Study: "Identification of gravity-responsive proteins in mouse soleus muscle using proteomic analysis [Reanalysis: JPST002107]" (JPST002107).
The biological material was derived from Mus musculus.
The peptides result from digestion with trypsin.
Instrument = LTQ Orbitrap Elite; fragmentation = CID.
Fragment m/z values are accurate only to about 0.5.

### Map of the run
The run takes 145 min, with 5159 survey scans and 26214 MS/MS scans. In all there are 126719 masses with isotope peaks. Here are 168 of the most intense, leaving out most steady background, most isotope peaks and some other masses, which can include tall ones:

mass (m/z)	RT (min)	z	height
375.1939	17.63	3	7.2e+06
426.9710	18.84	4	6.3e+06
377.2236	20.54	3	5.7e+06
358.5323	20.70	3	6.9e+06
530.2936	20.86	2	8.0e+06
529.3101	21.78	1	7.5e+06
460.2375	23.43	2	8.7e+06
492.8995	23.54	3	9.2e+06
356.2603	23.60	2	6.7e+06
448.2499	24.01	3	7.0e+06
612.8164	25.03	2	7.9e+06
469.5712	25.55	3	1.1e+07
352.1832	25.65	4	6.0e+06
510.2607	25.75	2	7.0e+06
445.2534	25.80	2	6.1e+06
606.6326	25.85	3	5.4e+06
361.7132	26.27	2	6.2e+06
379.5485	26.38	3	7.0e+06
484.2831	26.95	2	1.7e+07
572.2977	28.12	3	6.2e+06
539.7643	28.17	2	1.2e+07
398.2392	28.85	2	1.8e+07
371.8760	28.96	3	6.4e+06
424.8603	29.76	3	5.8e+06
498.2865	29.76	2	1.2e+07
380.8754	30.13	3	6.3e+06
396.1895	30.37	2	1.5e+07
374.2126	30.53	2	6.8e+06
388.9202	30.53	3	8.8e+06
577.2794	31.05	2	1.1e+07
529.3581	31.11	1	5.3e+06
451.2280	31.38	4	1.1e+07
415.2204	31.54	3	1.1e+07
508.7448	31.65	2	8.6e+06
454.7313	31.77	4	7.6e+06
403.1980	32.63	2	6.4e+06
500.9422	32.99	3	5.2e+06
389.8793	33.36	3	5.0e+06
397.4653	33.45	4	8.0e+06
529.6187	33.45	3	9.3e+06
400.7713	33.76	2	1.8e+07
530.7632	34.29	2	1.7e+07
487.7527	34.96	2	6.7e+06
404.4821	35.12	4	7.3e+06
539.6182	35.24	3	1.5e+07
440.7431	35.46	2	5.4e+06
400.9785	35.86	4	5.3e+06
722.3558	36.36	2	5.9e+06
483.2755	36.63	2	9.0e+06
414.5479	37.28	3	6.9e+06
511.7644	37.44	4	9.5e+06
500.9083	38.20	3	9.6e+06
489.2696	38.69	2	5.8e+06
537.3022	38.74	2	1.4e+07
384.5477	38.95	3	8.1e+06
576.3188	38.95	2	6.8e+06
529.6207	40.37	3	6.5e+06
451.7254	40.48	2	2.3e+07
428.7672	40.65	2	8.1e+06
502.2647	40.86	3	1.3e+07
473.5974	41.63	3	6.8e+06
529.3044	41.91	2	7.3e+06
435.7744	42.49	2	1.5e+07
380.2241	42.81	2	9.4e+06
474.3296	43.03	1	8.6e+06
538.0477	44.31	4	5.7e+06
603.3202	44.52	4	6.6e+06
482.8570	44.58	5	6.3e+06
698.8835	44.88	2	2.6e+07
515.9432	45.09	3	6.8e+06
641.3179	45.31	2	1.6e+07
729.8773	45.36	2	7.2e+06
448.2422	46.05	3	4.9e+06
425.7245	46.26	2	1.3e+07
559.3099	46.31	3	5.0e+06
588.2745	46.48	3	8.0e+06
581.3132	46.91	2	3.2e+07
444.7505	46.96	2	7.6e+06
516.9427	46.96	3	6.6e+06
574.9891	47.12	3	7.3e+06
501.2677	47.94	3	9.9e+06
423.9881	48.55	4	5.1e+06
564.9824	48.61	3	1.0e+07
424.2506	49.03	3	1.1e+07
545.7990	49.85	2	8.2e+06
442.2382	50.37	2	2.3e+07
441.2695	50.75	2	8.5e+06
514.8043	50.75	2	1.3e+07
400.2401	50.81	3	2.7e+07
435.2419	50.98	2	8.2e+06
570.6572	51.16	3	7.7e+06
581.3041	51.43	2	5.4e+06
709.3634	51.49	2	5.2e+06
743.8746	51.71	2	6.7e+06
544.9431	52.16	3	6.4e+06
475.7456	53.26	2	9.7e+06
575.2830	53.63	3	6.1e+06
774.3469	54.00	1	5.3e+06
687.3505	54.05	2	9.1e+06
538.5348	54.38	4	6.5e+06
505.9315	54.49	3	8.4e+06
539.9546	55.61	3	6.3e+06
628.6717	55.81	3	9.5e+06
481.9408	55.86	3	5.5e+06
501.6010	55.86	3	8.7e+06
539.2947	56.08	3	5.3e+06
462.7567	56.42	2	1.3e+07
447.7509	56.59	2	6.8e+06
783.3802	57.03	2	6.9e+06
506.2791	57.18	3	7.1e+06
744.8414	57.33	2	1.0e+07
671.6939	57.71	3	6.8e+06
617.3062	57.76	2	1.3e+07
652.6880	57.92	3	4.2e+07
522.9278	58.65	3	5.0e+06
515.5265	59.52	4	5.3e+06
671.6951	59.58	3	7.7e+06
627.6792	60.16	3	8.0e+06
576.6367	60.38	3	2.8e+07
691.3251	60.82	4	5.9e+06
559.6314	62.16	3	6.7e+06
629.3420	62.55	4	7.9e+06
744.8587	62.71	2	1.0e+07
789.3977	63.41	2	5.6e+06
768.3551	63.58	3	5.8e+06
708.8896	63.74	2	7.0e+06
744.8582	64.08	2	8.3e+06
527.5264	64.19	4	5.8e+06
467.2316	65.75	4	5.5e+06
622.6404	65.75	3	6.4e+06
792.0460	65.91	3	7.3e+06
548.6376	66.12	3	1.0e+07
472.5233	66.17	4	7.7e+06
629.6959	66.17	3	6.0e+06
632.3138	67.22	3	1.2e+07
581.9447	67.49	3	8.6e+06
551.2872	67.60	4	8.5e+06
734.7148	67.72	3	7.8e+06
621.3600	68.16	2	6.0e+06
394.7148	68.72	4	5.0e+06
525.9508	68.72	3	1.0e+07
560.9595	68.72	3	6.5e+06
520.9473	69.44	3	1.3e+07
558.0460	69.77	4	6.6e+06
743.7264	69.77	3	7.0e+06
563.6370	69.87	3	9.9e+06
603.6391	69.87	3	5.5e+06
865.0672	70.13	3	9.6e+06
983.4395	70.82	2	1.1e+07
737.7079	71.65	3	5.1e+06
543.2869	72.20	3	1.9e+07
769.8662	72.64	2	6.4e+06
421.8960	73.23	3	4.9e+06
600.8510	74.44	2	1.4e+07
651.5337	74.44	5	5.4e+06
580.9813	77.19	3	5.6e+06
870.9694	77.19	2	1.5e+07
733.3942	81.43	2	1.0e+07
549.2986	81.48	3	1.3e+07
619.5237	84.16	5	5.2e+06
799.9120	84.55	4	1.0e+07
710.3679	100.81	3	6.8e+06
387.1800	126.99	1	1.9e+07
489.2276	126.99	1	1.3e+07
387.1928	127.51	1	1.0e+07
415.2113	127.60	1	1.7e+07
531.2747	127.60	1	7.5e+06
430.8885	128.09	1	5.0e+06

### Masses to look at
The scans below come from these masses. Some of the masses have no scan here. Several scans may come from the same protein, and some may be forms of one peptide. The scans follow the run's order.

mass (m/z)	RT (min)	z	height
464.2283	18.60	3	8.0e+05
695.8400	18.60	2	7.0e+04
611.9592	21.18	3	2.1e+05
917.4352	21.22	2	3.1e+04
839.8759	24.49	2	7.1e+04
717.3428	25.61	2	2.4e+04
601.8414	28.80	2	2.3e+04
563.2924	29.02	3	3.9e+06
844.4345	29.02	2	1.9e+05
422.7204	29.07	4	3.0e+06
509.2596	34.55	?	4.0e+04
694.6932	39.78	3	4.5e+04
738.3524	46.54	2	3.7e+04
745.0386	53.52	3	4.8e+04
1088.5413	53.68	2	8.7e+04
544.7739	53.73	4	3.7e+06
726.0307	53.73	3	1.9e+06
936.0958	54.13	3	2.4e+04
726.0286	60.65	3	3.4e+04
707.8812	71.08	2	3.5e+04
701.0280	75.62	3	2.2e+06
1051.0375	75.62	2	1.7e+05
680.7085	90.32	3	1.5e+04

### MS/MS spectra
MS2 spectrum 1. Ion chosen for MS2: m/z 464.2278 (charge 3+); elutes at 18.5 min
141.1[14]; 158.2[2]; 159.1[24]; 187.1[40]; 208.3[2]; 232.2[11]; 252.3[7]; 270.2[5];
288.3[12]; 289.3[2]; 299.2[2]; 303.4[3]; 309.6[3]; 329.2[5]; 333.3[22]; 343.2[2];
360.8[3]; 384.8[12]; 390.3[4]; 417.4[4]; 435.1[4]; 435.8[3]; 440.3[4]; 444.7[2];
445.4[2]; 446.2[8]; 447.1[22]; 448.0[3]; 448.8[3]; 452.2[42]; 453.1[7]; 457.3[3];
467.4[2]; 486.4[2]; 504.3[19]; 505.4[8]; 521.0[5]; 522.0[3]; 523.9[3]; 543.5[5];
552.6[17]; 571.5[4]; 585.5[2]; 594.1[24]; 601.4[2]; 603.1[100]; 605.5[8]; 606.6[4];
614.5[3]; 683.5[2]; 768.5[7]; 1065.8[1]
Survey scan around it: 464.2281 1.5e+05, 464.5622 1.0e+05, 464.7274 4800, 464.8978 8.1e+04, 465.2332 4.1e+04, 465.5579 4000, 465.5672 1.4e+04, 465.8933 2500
Call: GETGLRGDTGNTGR
Certainty: 99%
From: Collagen alpha-2(I) chain (Col1a2, Q01149)
Interpreted peaks:
232.2 y2
333.3 y3
447.1 y4
504.3 y5
605.5 y6
303.4 y6(2+)
360.8 y7(2+)
467.4 y9(2+)
523.9 y10(2+)
552.6 y11(2+)
603.1 y12(2+)
187.1 b2
288.3 b3
614.5 b6
543.5 y11-18(2+)
594.1 y12-18(2+)
270.2 b3-18
440.3 b5-18
384.8 b8-18(2+)
159.1 a2
448.0 y4 isotope
505.4 y5 isotope

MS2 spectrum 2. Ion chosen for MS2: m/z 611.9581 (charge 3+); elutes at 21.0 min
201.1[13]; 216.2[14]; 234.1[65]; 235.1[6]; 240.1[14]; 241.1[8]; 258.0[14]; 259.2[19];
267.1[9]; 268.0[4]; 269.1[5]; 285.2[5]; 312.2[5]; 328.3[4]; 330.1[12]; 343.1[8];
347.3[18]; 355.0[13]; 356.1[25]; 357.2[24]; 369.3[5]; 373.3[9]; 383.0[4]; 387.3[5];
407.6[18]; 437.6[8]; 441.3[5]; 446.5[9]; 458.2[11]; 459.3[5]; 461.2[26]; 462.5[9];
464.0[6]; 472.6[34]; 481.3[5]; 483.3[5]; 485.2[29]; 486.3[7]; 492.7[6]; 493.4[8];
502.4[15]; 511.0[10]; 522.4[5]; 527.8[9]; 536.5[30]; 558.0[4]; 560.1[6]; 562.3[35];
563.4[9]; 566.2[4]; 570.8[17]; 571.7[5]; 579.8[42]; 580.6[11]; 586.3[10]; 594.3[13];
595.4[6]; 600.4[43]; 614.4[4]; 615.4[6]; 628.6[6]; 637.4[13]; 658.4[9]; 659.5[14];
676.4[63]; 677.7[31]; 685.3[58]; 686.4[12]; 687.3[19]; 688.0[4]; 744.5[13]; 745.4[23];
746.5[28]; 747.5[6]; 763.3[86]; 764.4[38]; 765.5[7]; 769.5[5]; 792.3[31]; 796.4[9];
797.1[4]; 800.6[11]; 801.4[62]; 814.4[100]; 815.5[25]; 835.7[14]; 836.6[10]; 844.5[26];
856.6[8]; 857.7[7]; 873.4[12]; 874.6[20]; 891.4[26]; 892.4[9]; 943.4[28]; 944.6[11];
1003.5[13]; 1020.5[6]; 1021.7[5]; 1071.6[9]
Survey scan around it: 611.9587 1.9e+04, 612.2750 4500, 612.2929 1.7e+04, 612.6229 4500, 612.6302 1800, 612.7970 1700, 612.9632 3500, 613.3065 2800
Call: RQAEEAEEQSNTNLSK
Certainty: 99%
From: Myosin-2 (Myh2, G3UW82)
Interpreted peaks:
234.1 y2
347.3 y3
461.2 y4
562.3 y5
676.4 y6
763.3 y7
891.4 y8
446.5 y8(2+)
1020.5 y9
511.0 y9(2+)
285.2 b2
485.2 b4
614.4 b5
685.3 b6
343.1 b6(2+)
814.4 b7
407.6 b7(2+)
943.4 b8
472.6 b8(2+)
536.5 b9(2+)
579.8 b10(2+)
687.3 b12(2+)
744.5 b13(2+)
844.5 b15(2+)
216.2 y2-18
658.4 y6-18
745.4 y7-18
267.1 b2-18
796.4 b7-18
570.8 b10-18(2+)
328.3 a3
586.3 a5
486.3 b4 isotope
563.4 y5 isotope
686.4 b6 isotope
764.4 y7 isotope
815.5 b7 isotope
892.4 y8 isotope
944.6 b8 isotope

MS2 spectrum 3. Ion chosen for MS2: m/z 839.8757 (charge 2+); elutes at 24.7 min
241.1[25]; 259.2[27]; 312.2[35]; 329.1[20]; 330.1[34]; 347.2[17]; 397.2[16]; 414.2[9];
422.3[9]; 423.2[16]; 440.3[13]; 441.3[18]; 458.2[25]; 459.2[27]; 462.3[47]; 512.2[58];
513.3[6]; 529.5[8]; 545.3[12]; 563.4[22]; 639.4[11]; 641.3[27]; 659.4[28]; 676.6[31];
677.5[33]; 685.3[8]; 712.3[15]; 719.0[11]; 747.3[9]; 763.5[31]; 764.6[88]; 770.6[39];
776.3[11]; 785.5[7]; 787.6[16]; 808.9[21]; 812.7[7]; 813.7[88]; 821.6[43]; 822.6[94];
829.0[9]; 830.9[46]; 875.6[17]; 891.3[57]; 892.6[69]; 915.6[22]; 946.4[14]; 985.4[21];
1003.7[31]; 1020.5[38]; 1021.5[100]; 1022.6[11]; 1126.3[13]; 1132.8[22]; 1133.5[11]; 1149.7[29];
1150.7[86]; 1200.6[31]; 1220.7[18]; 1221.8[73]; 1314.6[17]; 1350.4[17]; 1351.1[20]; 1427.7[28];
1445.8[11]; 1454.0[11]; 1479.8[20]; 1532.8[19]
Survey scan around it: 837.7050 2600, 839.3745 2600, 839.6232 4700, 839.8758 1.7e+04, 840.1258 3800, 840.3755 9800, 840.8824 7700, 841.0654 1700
Call: QAEEAEEQSNTN[Deamidated]LSK
Certainty: 95%
From: Myosin-2 (Myh2, G3UW82)
Interpreted peaks:
347.2 y3
462.3 y4
563.4 y5
677.5 y6
764.6 y7
892.6 y8
1021.5 y9
1150.7 y10
1221.8 y11
1479.8 y13
776.3 y14(2+)
329.1 b3
458.2 b4
529.5 b5
787.6 b7
915.6 b8
1445.8 b13
1532.8 b14
659.4 y6-18
875.6 y8-17
1132.8 y10-18
312.2 b3-17
440.3 b4-18
441.3 b4-17
641.3 b6-17
1314.6 b12-18
1427.7 b13-18
830.9 precursor-18(2+)
1022.6 y9 isotope

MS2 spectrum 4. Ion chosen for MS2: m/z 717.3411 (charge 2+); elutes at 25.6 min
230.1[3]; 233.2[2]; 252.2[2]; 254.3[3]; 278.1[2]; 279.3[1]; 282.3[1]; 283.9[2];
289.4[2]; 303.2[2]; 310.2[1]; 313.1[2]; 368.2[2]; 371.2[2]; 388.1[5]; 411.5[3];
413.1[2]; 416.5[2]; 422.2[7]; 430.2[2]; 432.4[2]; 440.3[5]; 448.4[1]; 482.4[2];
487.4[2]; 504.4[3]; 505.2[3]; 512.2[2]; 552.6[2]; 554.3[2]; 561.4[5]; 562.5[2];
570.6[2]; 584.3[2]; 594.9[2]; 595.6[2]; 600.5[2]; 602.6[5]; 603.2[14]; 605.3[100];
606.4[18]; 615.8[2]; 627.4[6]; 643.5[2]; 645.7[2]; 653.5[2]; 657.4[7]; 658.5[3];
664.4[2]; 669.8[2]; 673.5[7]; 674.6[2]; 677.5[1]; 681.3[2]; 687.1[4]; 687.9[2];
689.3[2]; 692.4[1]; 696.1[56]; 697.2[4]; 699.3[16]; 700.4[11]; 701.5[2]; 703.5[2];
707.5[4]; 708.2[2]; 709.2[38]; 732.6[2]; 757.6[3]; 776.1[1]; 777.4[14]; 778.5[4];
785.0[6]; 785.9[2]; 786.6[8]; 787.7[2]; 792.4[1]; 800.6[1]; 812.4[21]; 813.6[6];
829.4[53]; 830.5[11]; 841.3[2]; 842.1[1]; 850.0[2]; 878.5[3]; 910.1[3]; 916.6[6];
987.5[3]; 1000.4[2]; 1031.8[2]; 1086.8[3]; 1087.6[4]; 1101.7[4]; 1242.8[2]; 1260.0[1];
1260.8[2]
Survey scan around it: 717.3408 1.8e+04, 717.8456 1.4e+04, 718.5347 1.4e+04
Against scan 1, this peptide measures about 43.01 Da heavier. Shared peaks include that scan's y6 and y12(2+). Moved by the same mass: scan 1's b2 to 230.1, b6 to 657.4.
Call: [Carbamyl]-GETGLRGDTGNTGR
Certainty: 85%
From: Collagen alpha-2(I) chain (Col1a2, Q01149)
Interpreted peaks:
605.3 y6
777.4 y8
603.2 y12(2+)
230.1 b2
388.1 b4
657.4 b6
829.4 b8
987.5 b10
430.2 y4-17
313.1 b3-18
812.4 b8-17
709.2 precursor-17(2+)
606.4 y6 isotope
658.5 b6 isotope
778.5 y8 isotope
813.6 b8-17 isotope
830.5 b8 isotope

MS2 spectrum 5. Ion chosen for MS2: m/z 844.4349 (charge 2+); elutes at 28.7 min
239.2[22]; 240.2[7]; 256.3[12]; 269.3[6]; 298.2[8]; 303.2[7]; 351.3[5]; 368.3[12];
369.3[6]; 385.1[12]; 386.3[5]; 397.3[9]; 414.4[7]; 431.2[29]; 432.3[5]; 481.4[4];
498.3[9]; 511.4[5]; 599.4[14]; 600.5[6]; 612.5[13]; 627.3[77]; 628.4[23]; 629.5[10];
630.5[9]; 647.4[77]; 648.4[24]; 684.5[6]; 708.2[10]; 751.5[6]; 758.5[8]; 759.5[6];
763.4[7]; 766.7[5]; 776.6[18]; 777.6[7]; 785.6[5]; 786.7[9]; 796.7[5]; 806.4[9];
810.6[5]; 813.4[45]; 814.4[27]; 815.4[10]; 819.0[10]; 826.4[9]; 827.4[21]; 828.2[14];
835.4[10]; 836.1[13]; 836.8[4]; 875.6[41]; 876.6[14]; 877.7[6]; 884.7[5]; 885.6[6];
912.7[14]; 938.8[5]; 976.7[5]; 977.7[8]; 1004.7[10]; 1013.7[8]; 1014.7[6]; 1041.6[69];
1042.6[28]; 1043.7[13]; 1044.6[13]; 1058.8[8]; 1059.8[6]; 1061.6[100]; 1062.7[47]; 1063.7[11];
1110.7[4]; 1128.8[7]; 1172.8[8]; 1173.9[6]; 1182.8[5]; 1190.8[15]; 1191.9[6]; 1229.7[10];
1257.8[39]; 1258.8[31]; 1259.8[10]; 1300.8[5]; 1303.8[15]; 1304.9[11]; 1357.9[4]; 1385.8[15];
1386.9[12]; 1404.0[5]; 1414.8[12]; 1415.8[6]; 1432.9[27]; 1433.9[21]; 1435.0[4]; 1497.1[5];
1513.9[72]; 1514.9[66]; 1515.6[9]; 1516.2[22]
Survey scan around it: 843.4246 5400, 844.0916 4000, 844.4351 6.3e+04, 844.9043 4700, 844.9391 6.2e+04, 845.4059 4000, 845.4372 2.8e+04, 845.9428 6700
Call: VRELEGEVESEQKR
Certainty: 99%
From: Myosin-2 (Myh2, G3UW82)
Interpreted peaks:
303.2 y2
431.2 y3
647.4 y5
776.6 y6
875.6 y7
1004.7 y8
1061.6 y9
1190.8 y10
1303.8 y11
1432.9 y12
256.3 b2
385.1 b3
498.3 b4
627.3 b5
684.5 b6
813.4 b7
912.7 b8
1041.6 b9
1128.8 b10
1257.8 b11
1385.8 b12
1513.9 b13
414.4 y3-17
758.5 y6-18
1044.6 y9-17
1172.8 y10-18
1414.8 y12-18
239.2 b2-17
368.3 b3-17
481.4 b4-17
1110.7 b10-18
599.4 a5
785.6 a7
1229.7 a11
835.4 precursor-18(2+)
432.3 y3 isotope
628.4 b5 isotope
648.4 y5 isotope
777.6 y6 isotope
814.4 b7 isotope
876.6 y7 isotope
1042.6 b9 isotope
1062.7 y9 isotope
1173.9 y10-18 isotope
1191.9 y10 isotope
1258.8 b11 isotope
1304.9 y11 isotope
1386.9 b12 isotope
1433.9 y12 isotope
1514.9 b13 isotope

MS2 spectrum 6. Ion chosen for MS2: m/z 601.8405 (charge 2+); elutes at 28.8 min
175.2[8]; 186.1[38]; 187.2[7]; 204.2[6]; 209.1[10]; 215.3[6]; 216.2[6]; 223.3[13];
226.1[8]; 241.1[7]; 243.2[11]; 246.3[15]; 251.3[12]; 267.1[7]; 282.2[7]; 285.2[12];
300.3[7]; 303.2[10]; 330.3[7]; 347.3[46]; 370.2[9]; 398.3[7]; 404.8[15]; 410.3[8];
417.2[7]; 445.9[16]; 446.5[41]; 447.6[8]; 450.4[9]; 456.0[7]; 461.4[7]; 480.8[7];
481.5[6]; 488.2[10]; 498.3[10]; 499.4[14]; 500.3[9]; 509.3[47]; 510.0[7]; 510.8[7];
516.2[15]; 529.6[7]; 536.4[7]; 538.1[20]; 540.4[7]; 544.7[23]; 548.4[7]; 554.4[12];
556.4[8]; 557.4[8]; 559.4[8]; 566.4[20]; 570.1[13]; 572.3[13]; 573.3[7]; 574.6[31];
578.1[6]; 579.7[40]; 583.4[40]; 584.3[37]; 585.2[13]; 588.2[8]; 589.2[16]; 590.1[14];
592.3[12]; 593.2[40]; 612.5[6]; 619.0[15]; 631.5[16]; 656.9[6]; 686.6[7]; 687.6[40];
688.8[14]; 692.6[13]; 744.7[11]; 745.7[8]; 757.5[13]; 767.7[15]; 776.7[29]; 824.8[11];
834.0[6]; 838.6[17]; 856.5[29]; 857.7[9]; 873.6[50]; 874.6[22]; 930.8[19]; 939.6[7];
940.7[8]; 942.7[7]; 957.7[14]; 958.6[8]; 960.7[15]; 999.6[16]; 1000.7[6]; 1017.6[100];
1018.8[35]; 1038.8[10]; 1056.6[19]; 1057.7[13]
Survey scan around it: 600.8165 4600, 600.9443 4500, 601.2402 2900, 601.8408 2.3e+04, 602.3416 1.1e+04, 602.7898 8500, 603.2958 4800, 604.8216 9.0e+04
Call: [Carbamidomethyl]-GAGSGELKVTVK
Certainty: 65%
From: Filamin-C (Flnc, Q8VHX6) (or a close relative), if the peptide is right
Interpreted peaks:
246.3 y2
347.3 y3
446.5 y4
574.6 y5
687.6 y6
873.6 y8
960.7 y9
1017.6 y10
509.3 y10(2+)
186.1 b2
243.2 b3
516.2 b6
757.5 b8
856.5 b9
957.7 b10
1056.6 b11
557.4 y5-17
942.7 y9-18
999.6 y10-18
498.3 b6-18
939.6 b10-18
215.3 a3
593.2 precursor-18(2+)
447.6 y4 isotope
688.8 y6 isotope
857.7 b9 isotope
874.6 y8 isotope
958.6 b10 isotope
1018.8 y10 isotope
1057.7 b11 isotope

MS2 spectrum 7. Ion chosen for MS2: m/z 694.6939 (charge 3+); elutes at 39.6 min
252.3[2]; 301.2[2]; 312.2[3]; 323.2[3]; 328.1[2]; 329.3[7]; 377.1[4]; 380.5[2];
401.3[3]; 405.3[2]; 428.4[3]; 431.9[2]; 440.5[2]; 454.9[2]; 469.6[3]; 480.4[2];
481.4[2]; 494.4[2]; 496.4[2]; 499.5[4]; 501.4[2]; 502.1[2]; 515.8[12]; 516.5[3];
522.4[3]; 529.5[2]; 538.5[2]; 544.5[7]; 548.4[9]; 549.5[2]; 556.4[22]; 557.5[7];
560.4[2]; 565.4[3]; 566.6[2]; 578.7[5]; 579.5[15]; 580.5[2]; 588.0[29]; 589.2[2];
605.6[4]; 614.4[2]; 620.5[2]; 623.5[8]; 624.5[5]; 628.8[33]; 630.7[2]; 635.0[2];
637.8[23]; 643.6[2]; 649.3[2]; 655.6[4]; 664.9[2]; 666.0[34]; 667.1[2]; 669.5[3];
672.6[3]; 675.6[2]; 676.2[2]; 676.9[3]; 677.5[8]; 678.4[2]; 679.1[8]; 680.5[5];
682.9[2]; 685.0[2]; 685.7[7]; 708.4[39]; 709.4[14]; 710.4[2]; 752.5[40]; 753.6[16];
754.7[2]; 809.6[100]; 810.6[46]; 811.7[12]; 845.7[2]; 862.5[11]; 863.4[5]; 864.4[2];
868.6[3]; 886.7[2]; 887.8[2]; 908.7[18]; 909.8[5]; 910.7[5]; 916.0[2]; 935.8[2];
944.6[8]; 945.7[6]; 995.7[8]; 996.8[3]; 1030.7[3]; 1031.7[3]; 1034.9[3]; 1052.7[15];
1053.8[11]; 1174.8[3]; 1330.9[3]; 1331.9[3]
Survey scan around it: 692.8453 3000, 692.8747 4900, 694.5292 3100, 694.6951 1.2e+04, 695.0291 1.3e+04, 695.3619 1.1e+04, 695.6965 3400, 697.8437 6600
Call: [Carbamidomethyl]-HGNRGEPGPAGSVGPVGAVGPR
Certainty: 60%
Competing matches: H[Carbamidomethyl]GNRGEPGPAGSVGPVGAVGPR (10%)
From: Collagen alpha-2(I) chain (Col1a2, Q01149), if the peptide is right
Interpreted peaks, taking the likeliest candidate:
329.3 y3
428.4 y4
499.5 y5
556.4 y6
655.6 y7
752.5 y8
809.6 y9
908.7 y10
454.9 y10(2+)
995.7 y11
1052.7 y12
944.6 y21(2+)
522.4 b4
708.4 b6
862.5 b8
1030.7 b10
515.8 b10(2+)
544.5 b11(2+)
1174.8 b12
588.0 b12(2+)
666.0 b14(2+)
312.2 y3-17
628.8 b13-18(2+) or b13-17(2+)
557.5 y6 isotope
709.4 b6 isotope
753.6 y8 isotope
810.6 y9 isotope
863.4 b8 isotope
909.8 y10 isotope
996.8 y11 isotope
1031.7 b10 isotope
1053.8 y12 isotope

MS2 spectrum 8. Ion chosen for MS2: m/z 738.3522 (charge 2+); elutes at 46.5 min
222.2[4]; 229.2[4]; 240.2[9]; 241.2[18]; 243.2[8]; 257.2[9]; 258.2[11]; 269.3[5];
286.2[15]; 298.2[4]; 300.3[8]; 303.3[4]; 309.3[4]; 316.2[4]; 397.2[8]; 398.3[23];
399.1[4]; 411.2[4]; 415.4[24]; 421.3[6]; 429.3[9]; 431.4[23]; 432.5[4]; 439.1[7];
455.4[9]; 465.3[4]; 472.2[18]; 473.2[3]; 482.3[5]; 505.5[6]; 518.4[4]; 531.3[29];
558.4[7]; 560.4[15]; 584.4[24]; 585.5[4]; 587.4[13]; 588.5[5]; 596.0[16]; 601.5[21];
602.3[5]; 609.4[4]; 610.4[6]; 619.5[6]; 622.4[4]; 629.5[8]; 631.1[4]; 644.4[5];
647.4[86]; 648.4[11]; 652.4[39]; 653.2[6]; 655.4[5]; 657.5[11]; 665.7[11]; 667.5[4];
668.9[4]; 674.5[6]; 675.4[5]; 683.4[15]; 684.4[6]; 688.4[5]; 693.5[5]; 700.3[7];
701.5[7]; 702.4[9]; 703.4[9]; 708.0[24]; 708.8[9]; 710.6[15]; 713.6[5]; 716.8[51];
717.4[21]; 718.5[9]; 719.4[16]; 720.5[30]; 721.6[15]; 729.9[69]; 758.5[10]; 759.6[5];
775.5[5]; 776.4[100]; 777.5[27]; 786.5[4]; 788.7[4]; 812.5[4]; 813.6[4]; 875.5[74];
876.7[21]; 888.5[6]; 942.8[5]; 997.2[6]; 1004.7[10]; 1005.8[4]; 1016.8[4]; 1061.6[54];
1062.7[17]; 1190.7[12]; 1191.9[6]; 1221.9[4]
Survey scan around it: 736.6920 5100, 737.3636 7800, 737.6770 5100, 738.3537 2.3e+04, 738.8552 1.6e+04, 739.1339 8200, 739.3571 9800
Relative to scan 5, this peptide measures about 212.17 Da lighter. The peaks in common include scan 5's y2, y3, y5, y6, y7, y8, y9 and y10. Shifted by that mass: scan 5's b4 to 286.2 (b2 here), b5 to 415.4 (b3 here), b6 to 472.2 (b4 here), b7 to 601.5 (b5 here), b8 to 700.3 (b6 here).
Call: [Carbamyl]-ELEGEVESEQKR
Certainty: 85%
From: Myosin-2 (Myh2, G3UW82)
Interpreted peaks:
303.3 y2
431.4 y3
560.4 y4
647.4 y5
776.4 y6
875.5 y7
1004.7 y8
1061.6 y9
531.3 y9(2+)
1190.7 y10
596.0 y10(2+)
652.4 y11(2+)
286.2 b2
415.4 b3
472.2 b4
601.5 b5
700.3 b6
629.5 y5-18
758.5 y6-18
397.2 b3-18
258.2 a2
432.5 y3 isotope
473.2 b4 isotope
602.3 b5 isotope
648.4 y5 isotope
759.6 y6-18 isotope
777.5 y6 isotope
876.7 y7 isotope
1005.8 y8 isotope
1062.7 y9 isotope

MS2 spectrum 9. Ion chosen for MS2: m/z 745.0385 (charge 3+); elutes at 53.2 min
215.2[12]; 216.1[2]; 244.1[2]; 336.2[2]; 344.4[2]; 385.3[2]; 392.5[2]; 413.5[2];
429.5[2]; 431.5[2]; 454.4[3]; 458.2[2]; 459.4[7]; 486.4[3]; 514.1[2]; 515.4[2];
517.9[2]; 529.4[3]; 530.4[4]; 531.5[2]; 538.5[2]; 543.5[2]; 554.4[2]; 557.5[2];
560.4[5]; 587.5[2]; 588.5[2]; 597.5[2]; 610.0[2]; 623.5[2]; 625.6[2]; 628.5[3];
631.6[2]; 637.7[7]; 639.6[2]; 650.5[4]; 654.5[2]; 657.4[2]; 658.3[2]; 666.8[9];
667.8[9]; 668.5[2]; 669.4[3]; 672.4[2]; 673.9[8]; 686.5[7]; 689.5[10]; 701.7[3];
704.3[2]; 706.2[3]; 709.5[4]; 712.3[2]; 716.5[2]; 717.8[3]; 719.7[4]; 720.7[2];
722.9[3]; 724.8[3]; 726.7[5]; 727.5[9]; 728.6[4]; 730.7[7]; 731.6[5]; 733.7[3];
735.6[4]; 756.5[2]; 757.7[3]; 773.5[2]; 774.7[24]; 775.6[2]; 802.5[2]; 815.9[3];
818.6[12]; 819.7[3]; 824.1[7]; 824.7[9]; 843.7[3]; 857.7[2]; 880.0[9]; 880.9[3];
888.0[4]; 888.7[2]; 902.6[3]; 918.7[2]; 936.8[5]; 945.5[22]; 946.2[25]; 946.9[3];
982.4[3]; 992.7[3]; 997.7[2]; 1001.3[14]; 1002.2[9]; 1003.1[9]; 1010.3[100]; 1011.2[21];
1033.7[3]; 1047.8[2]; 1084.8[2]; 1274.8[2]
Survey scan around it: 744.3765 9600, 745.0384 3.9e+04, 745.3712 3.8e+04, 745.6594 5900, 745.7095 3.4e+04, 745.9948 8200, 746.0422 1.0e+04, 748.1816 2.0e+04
Call: TLEDQVSELK[Carbamidomethyl]SKEEEQQR
Certainty: 45%
Competing matches: TLEDQVSELKSK[Carbamidomethyl]EEEQQR (20%)
From: Myosin-2 (Myh2, G3UW82) (or a close relative), if the peptide is right
Interpreted peaks, taking the likeliest candidate:
560.4 y4
689.5 y5
818.6 y6
1033.7 y8
666.8 y10(2+)
774.7 y12(2+)
824.1 y13(2+)
945.5 y15(2+)
1010.3 y16(2+)
215.2 b2
459.4 b4
587.5 b5
686.5 b6
672.4 y5-17
1001.3 y16-18(2+)
819.7 y6 isotope

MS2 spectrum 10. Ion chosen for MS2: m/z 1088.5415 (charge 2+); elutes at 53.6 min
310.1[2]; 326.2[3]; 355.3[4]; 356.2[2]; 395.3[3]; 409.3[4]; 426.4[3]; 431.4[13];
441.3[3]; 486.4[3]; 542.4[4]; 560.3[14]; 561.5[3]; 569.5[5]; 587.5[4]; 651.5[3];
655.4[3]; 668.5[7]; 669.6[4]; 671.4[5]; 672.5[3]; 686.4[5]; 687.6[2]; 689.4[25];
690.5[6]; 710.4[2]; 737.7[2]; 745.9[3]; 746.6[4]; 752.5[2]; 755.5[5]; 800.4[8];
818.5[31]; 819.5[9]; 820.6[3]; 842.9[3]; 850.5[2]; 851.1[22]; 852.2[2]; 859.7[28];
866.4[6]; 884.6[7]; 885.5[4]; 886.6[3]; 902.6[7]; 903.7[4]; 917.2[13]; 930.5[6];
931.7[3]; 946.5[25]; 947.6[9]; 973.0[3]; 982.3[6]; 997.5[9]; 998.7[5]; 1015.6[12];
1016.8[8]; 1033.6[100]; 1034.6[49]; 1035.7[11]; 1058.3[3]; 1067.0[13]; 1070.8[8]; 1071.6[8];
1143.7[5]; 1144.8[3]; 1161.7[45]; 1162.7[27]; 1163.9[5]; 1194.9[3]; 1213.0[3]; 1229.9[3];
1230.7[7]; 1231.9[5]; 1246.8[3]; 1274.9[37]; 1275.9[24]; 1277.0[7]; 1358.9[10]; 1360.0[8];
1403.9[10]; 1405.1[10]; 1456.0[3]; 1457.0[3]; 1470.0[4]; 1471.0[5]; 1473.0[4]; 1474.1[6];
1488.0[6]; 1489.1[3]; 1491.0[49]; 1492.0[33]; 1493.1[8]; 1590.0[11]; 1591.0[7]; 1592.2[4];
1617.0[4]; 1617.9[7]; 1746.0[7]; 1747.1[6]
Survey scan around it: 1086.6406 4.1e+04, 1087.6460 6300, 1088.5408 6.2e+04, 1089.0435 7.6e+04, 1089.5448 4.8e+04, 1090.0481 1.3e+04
Call: TLEDQVSELKSKEEEQQR
Certainty: 99%
From: Myosin-2 (Myh2, G3UW82) (or a close relative)
Interpreted peaks:
431.4 y3
560.3 y4
689.4 y5
818.5 y6
946.5 y7
1033.6 y8
1161.7 y9
1274.9 y10
1403.9 y11
1491.0 y12
1590.0 y13
859.7 y14(2+)
917.2 y15(2+)
587.5 b5
686.4 b6
902.6 b8
1015.6 b9
1230.7 b11
1358.9 b12
1488.0 b13
1617.0 b14
1746.0 b15
542.4 y4-18
671.4 y5-18
1473.0 y12-18
326.2 b3-18
441.3 b4-18
569.5 b5-18
668.5 b6-18
755.5 b7-18
884.6 b8-18
997.5 b9-18
561.5 y4 isotope
669.6 b6-18 isotope
687.6 b6 isotope
690.5 y5 isotope
819.5 y6 isotope
903.7 b8 isotope
947.6 y7 isotope
1016.8 b9 isotope
1034.6 y8 isotope
1162.7 y9 isotope
1231.9 b11 isotope
1275.9 y10 isotope
1360.0 b12 isotope
1405.1 y11 isotope
1489.1 b13 isotope
1492.0 y12 isotope
1591.0 y13 isotope
1747.1 b15 isotope

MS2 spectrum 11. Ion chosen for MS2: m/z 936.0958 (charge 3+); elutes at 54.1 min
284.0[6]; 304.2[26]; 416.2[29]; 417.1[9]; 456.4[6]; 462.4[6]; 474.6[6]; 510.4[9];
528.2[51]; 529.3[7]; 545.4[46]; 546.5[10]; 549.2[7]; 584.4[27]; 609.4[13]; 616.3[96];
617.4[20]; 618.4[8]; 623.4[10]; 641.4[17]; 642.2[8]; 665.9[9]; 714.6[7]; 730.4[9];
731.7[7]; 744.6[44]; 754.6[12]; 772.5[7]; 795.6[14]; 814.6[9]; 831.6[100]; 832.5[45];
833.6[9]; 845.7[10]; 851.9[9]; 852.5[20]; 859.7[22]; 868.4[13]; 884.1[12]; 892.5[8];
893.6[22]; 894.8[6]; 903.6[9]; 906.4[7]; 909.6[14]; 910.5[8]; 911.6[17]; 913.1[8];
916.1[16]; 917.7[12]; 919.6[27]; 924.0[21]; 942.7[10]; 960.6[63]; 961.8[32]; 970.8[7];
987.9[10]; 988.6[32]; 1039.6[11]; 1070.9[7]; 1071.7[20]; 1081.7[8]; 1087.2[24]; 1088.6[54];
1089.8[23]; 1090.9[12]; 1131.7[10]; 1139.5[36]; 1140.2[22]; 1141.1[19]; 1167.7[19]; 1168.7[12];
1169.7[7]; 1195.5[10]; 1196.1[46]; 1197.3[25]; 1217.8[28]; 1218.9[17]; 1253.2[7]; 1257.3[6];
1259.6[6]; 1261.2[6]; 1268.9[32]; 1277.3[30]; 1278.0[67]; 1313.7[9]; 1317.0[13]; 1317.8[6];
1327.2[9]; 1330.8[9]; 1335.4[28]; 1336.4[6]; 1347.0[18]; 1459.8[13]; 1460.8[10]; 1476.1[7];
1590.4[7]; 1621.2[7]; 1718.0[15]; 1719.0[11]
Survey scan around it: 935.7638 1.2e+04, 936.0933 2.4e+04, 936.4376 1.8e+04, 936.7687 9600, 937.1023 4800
Call: HDC[Carbamidomethyl]DLLREQYEEEQESKAELQR selected as M+1
Certainty: 40%
Competing matches: HDC[Carbamidomethyl]DLLREQ[Deamidated]YEEEQESKAELQR (30%)
From: Myosin-2 (Myh2, G3UW82), if the peptide is right
Interpreted peaks, taking the likeliest candidate:
416.2 y3
545.4 y4
616.3 y5
744.6 y6
831.6 y7
960.6 y8
1088.6 y9
1217.8 y10
609.4 y10(2+)
884.1 y14(2+)
1139.5 y18(2+)
1197.3 y19(2+)
1277.3 y20(2+)
528.2 b4
641.4 b5
1039.6 b8
1167.7 b9
584.4 b9(2+)
1330.8 b10
665.9 b10(2+)
1459.8 b11
730.4 b11(2+)
859.7 b13(2+)
987.9 b15(2+)
1195.5 b19(2+)
814.6 y7-17
892.5 b7-18
1313.7 b10-17
417.1 y3 isotope
529.3 b4 isotope
546.5 y4 isotope
617.4 y5 isotope
642.2 b5 isotope
832.5 y7 isotope
961.8 y8 isotope
1089.8 y9 isotope
1168.7 b9 isotope
1218.9 y10 isotope
1460.8 b11 isotope

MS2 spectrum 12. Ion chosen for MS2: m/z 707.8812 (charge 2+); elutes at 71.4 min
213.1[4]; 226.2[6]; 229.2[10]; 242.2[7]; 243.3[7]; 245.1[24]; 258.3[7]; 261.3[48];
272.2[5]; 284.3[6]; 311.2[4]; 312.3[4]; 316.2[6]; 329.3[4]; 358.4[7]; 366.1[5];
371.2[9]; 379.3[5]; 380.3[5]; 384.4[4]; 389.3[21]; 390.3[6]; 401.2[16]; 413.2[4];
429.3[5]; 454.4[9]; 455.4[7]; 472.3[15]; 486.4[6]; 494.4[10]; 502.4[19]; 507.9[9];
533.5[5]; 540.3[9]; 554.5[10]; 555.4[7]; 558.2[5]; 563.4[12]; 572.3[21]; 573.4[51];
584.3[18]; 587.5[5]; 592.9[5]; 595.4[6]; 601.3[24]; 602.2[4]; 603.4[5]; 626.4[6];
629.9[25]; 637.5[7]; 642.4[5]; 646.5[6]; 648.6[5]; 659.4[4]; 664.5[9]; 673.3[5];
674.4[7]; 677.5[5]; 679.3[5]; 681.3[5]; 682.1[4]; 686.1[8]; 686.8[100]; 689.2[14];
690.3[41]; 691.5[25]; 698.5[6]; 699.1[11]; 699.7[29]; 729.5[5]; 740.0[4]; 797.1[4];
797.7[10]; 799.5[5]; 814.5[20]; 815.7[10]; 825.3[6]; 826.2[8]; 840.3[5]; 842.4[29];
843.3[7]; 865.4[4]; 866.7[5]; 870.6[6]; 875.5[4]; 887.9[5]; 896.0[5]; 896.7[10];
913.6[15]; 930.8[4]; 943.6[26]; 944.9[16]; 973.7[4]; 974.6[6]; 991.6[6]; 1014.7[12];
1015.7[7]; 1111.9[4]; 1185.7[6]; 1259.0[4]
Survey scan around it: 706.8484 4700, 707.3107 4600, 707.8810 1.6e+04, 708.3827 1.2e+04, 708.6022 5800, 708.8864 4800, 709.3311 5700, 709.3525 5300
Call: [Carbamyl]-LDEAEQLALKGGK
Certainty: 45%
Competing matches: [Carbamyl]-LDEAEQIALKGGK (45%)
From: Myosin-2 (Myh2, G3UW82) (or a close relative)
Interpreted peaks, taking the likeliest candidate:
261.3 y3
389.3 y4
502.4 y5
573.4 y6
814.5 y8
943.6 y9
1014.7 y10
507.9 y10(2+)
572.3 y11(2+)
629.9 y12(2+)
272.2 b2
401.2 b3
472.3 b4
601.3 b5
729.5 b6
842.4 b7
913.6 b8
371.2 y4-18
563.4 y11-18(2+)
584.3 b5-17
699.1 precursor-18(2+)
390.3 y4 isotope
602.2 b5 isotope
843.3 b7 isotope
1015.7 y10 isotope

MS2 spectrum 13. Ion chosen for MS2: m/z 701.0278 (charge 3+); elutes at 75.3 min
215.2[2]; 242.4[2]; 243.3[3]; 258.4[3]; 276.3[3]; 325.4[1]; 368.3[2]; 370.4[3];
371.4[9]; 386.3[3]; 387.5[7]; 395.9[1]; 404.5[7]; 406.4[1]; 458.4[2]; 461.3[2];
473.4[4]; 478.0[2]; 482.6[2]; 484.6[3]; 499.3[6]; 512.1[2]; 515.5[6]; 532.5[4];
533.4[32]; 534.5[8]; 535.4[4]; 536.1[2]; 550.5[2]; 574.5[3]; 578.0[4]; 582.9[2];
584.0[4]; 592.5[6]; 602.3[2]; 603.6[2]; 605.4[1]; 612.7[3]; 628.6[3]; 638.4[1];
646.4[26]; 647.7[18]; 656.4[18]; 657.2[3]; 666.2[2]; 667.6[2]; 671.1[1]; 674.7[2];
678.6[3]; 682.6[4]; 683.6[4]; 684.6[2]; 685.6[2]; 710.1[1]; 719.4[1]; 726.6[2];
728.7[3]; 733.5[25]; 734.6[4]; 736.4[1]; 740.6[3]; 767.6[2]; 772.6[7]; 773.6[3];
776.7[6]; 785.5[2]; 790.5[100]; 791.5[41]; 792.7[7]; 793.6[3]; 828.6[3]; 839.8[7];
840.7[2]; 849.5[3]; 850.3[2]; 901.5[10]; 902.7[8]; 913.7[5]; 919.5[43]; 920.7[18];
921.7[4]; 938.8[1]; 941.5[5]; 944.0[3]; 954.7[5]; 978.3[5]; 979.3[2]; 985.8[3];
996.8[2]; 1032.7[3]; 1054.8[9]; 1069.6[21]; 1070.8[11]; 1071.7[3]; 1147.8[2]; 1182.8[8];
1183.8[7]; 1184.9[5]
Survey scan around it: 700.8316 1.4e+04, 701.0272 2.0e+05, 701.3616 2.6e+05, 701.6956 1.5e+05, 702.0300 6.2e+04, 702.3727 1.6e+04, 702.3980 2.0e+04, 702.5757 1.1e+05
Call: IKLEQQVDDLEGSLEQEK
Certainty: 99%
From: Myosin-2 (Myh2, G3UW82) (or a close relative)
Interpreted peaks:
276.3 y2
404.5 y3
533.4 y4
646.4 y5
733.5 y6
790.5 y7
919.5 y8
1032.7 y9
574.5 y10(2+)
484.6 b4
740.6 b6
954.7 b8
1069.6 b9
1182.8 b10
656.4 b11(2+)
849.5 b15(2+)
913.7 b16(2+)
978.3 b17(2+)
386.3 y3-18
901.5 y8-18
647.7 b11-18(2+)
534.5 y4 isotope
734.6 y6 isotope
791.5 y7 isotope
1070.8 b9 isotope
1183.8 b10 isotope

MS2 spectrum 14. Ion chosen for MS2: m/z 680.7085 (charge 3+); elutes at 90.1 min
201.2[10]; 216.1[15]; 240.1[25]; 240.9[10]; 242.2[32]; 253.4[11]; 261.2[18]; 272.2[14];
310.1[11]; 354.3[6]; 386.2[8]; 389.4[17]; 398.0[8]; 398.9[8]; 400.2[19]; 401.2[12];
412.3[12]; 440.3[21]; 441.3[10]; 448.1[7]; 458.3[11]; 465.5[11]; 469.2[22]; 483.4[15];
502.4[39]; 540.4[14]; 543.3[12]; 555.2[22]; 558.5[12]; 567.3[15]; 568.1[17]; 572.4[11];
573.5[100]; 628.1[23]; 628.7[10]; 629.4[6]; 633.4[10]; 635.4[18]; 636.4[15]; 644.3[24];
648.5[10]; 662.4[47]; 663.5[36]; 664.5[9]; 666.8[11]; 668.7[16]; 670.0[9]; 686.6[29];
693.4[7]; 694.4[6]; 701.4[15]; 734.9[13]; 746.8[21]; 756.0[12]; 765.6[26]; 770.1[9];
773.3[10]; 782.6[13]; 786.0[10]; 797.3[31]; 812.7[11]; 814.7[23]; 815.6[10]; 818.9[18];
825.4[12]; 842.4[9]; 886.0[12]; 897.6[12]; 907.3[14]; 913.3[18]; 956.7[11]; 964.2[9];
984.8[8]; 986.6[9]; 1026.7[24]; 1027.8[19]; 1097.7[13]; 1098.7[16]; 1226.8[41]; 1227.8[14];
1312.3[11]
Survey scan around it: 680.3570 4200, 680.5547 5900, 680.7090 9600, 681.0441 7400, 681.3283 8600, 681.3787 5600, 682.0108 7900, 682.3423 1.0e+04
Call: [Carbamyl]-DLQLRLDEAEQLALKGGK
Certainty: 75%
From: Myosin-2 (Myh2, G3UW82), if the peptide is right
Interpreted peaks:
261.2 y3
389.4 y4
502.4 y5
573.5 y6
814.7 y8
572.4 y11(2+)
458.3 y13(3+)
272.2 b2
400.2 b3
782.6 b6
897.6 b7
1026.7 b8
1097.7 b9
1226.8 b10
770.1 b13(2+)
765.6 b6-17
686.6 y7 or y13(2+)
815.6 y8 isotope
1027.8 b8 isotope
1227.8 b10 isotope

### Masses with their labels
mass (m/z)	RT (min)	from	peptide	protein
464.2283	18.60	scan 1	GETGLRGDTGNTGR	Col1a2
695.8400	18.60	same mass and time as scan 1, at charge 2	GETGLRGDTGNTGR	Col1a2
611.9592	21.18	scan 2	RQAEEAEEQSNTNLSK	Myh2
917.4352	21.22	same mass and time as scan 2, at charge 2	RQAEEAEEQSNTNLSK	Myh2
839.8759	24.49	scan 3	QAEEAEEQSNTN[Deamidated]LSK	Myh2
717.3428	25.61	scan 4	[Carbamyl]-GETGLRGDTGNTGR	Col1a2
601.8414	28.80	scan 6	[Carbamidomethyl]-GAGSGELKVTVK (uncertain)	Flnc (or a close relative), if the peptide is right
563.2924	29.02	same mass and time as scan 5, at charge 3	VRELEGEVESEQKR	Myh2
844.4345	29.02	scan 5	VRELEGEVESEQKR	Myh2
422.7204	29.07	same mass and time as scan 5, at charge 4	VRELEGEVESEQKR	Myh2
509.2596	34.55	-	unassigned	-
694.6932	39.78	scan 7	[Carbamidomethyl]-HGNRGEPGPAGSVGPVGAVGPR (uncertain)	Col1a2, if the peptide is right
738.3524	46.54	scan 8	[Carbamyl]-ELEGEVESEQKR	Myh2
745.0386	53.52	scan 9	TLEDQVSELK[Carbamidomethyl]SKEEEQQR (only a guess)	Myh2 (or a close relative), if the peptide is right
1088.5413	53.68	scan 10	TLEDQVSELKSKEEEQQR	Myh2 (or a close relative)
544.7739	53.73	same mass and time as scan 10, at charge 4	TLEDQVSELKSKEEEQQR	Myh2 (or a close relative)
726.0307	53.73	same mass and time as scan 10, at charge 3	TLEDQVSELKSKEEEQQR	Myh2 (or a close relative)
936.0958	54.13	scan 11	HDC[Carbamidomethyl]DLLREQYEEEQESKAELQR selected as M+1 (only a guess)	Myh2, if the peptide is right
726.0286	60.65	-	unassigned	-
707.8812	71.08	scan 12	[Carbamyl]-LDEAEQLALKGGK (I or L uncertain)	Myh2 (or a close relative)
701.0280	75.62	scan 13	IKLEQQVDDLEGSLEQEK	Myh2 (or a close relative)
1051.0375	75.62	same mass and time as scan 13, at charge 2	IKLEQQVDDLEGSLEQEK	Myh2 (or a close relative)
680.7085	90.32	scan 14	[Carbamyl]-DLQLRLDEAEQLALKGGK (uncertain)	Myh2, if the peptide is right

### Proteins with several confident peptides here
- Scans 2, 3, 5, 8, 10, 12 and 13: 7 peptides of Myosin-2 (Myh2, G3UW82). These scans cover residues 1032-1049, 1258-1275, 1804-1816, 1826-1839 and 1887-1902 of its 1942 residues. 3 of the peptides could also come from a close relative. Scans 9, 11 and 14 may belong here too.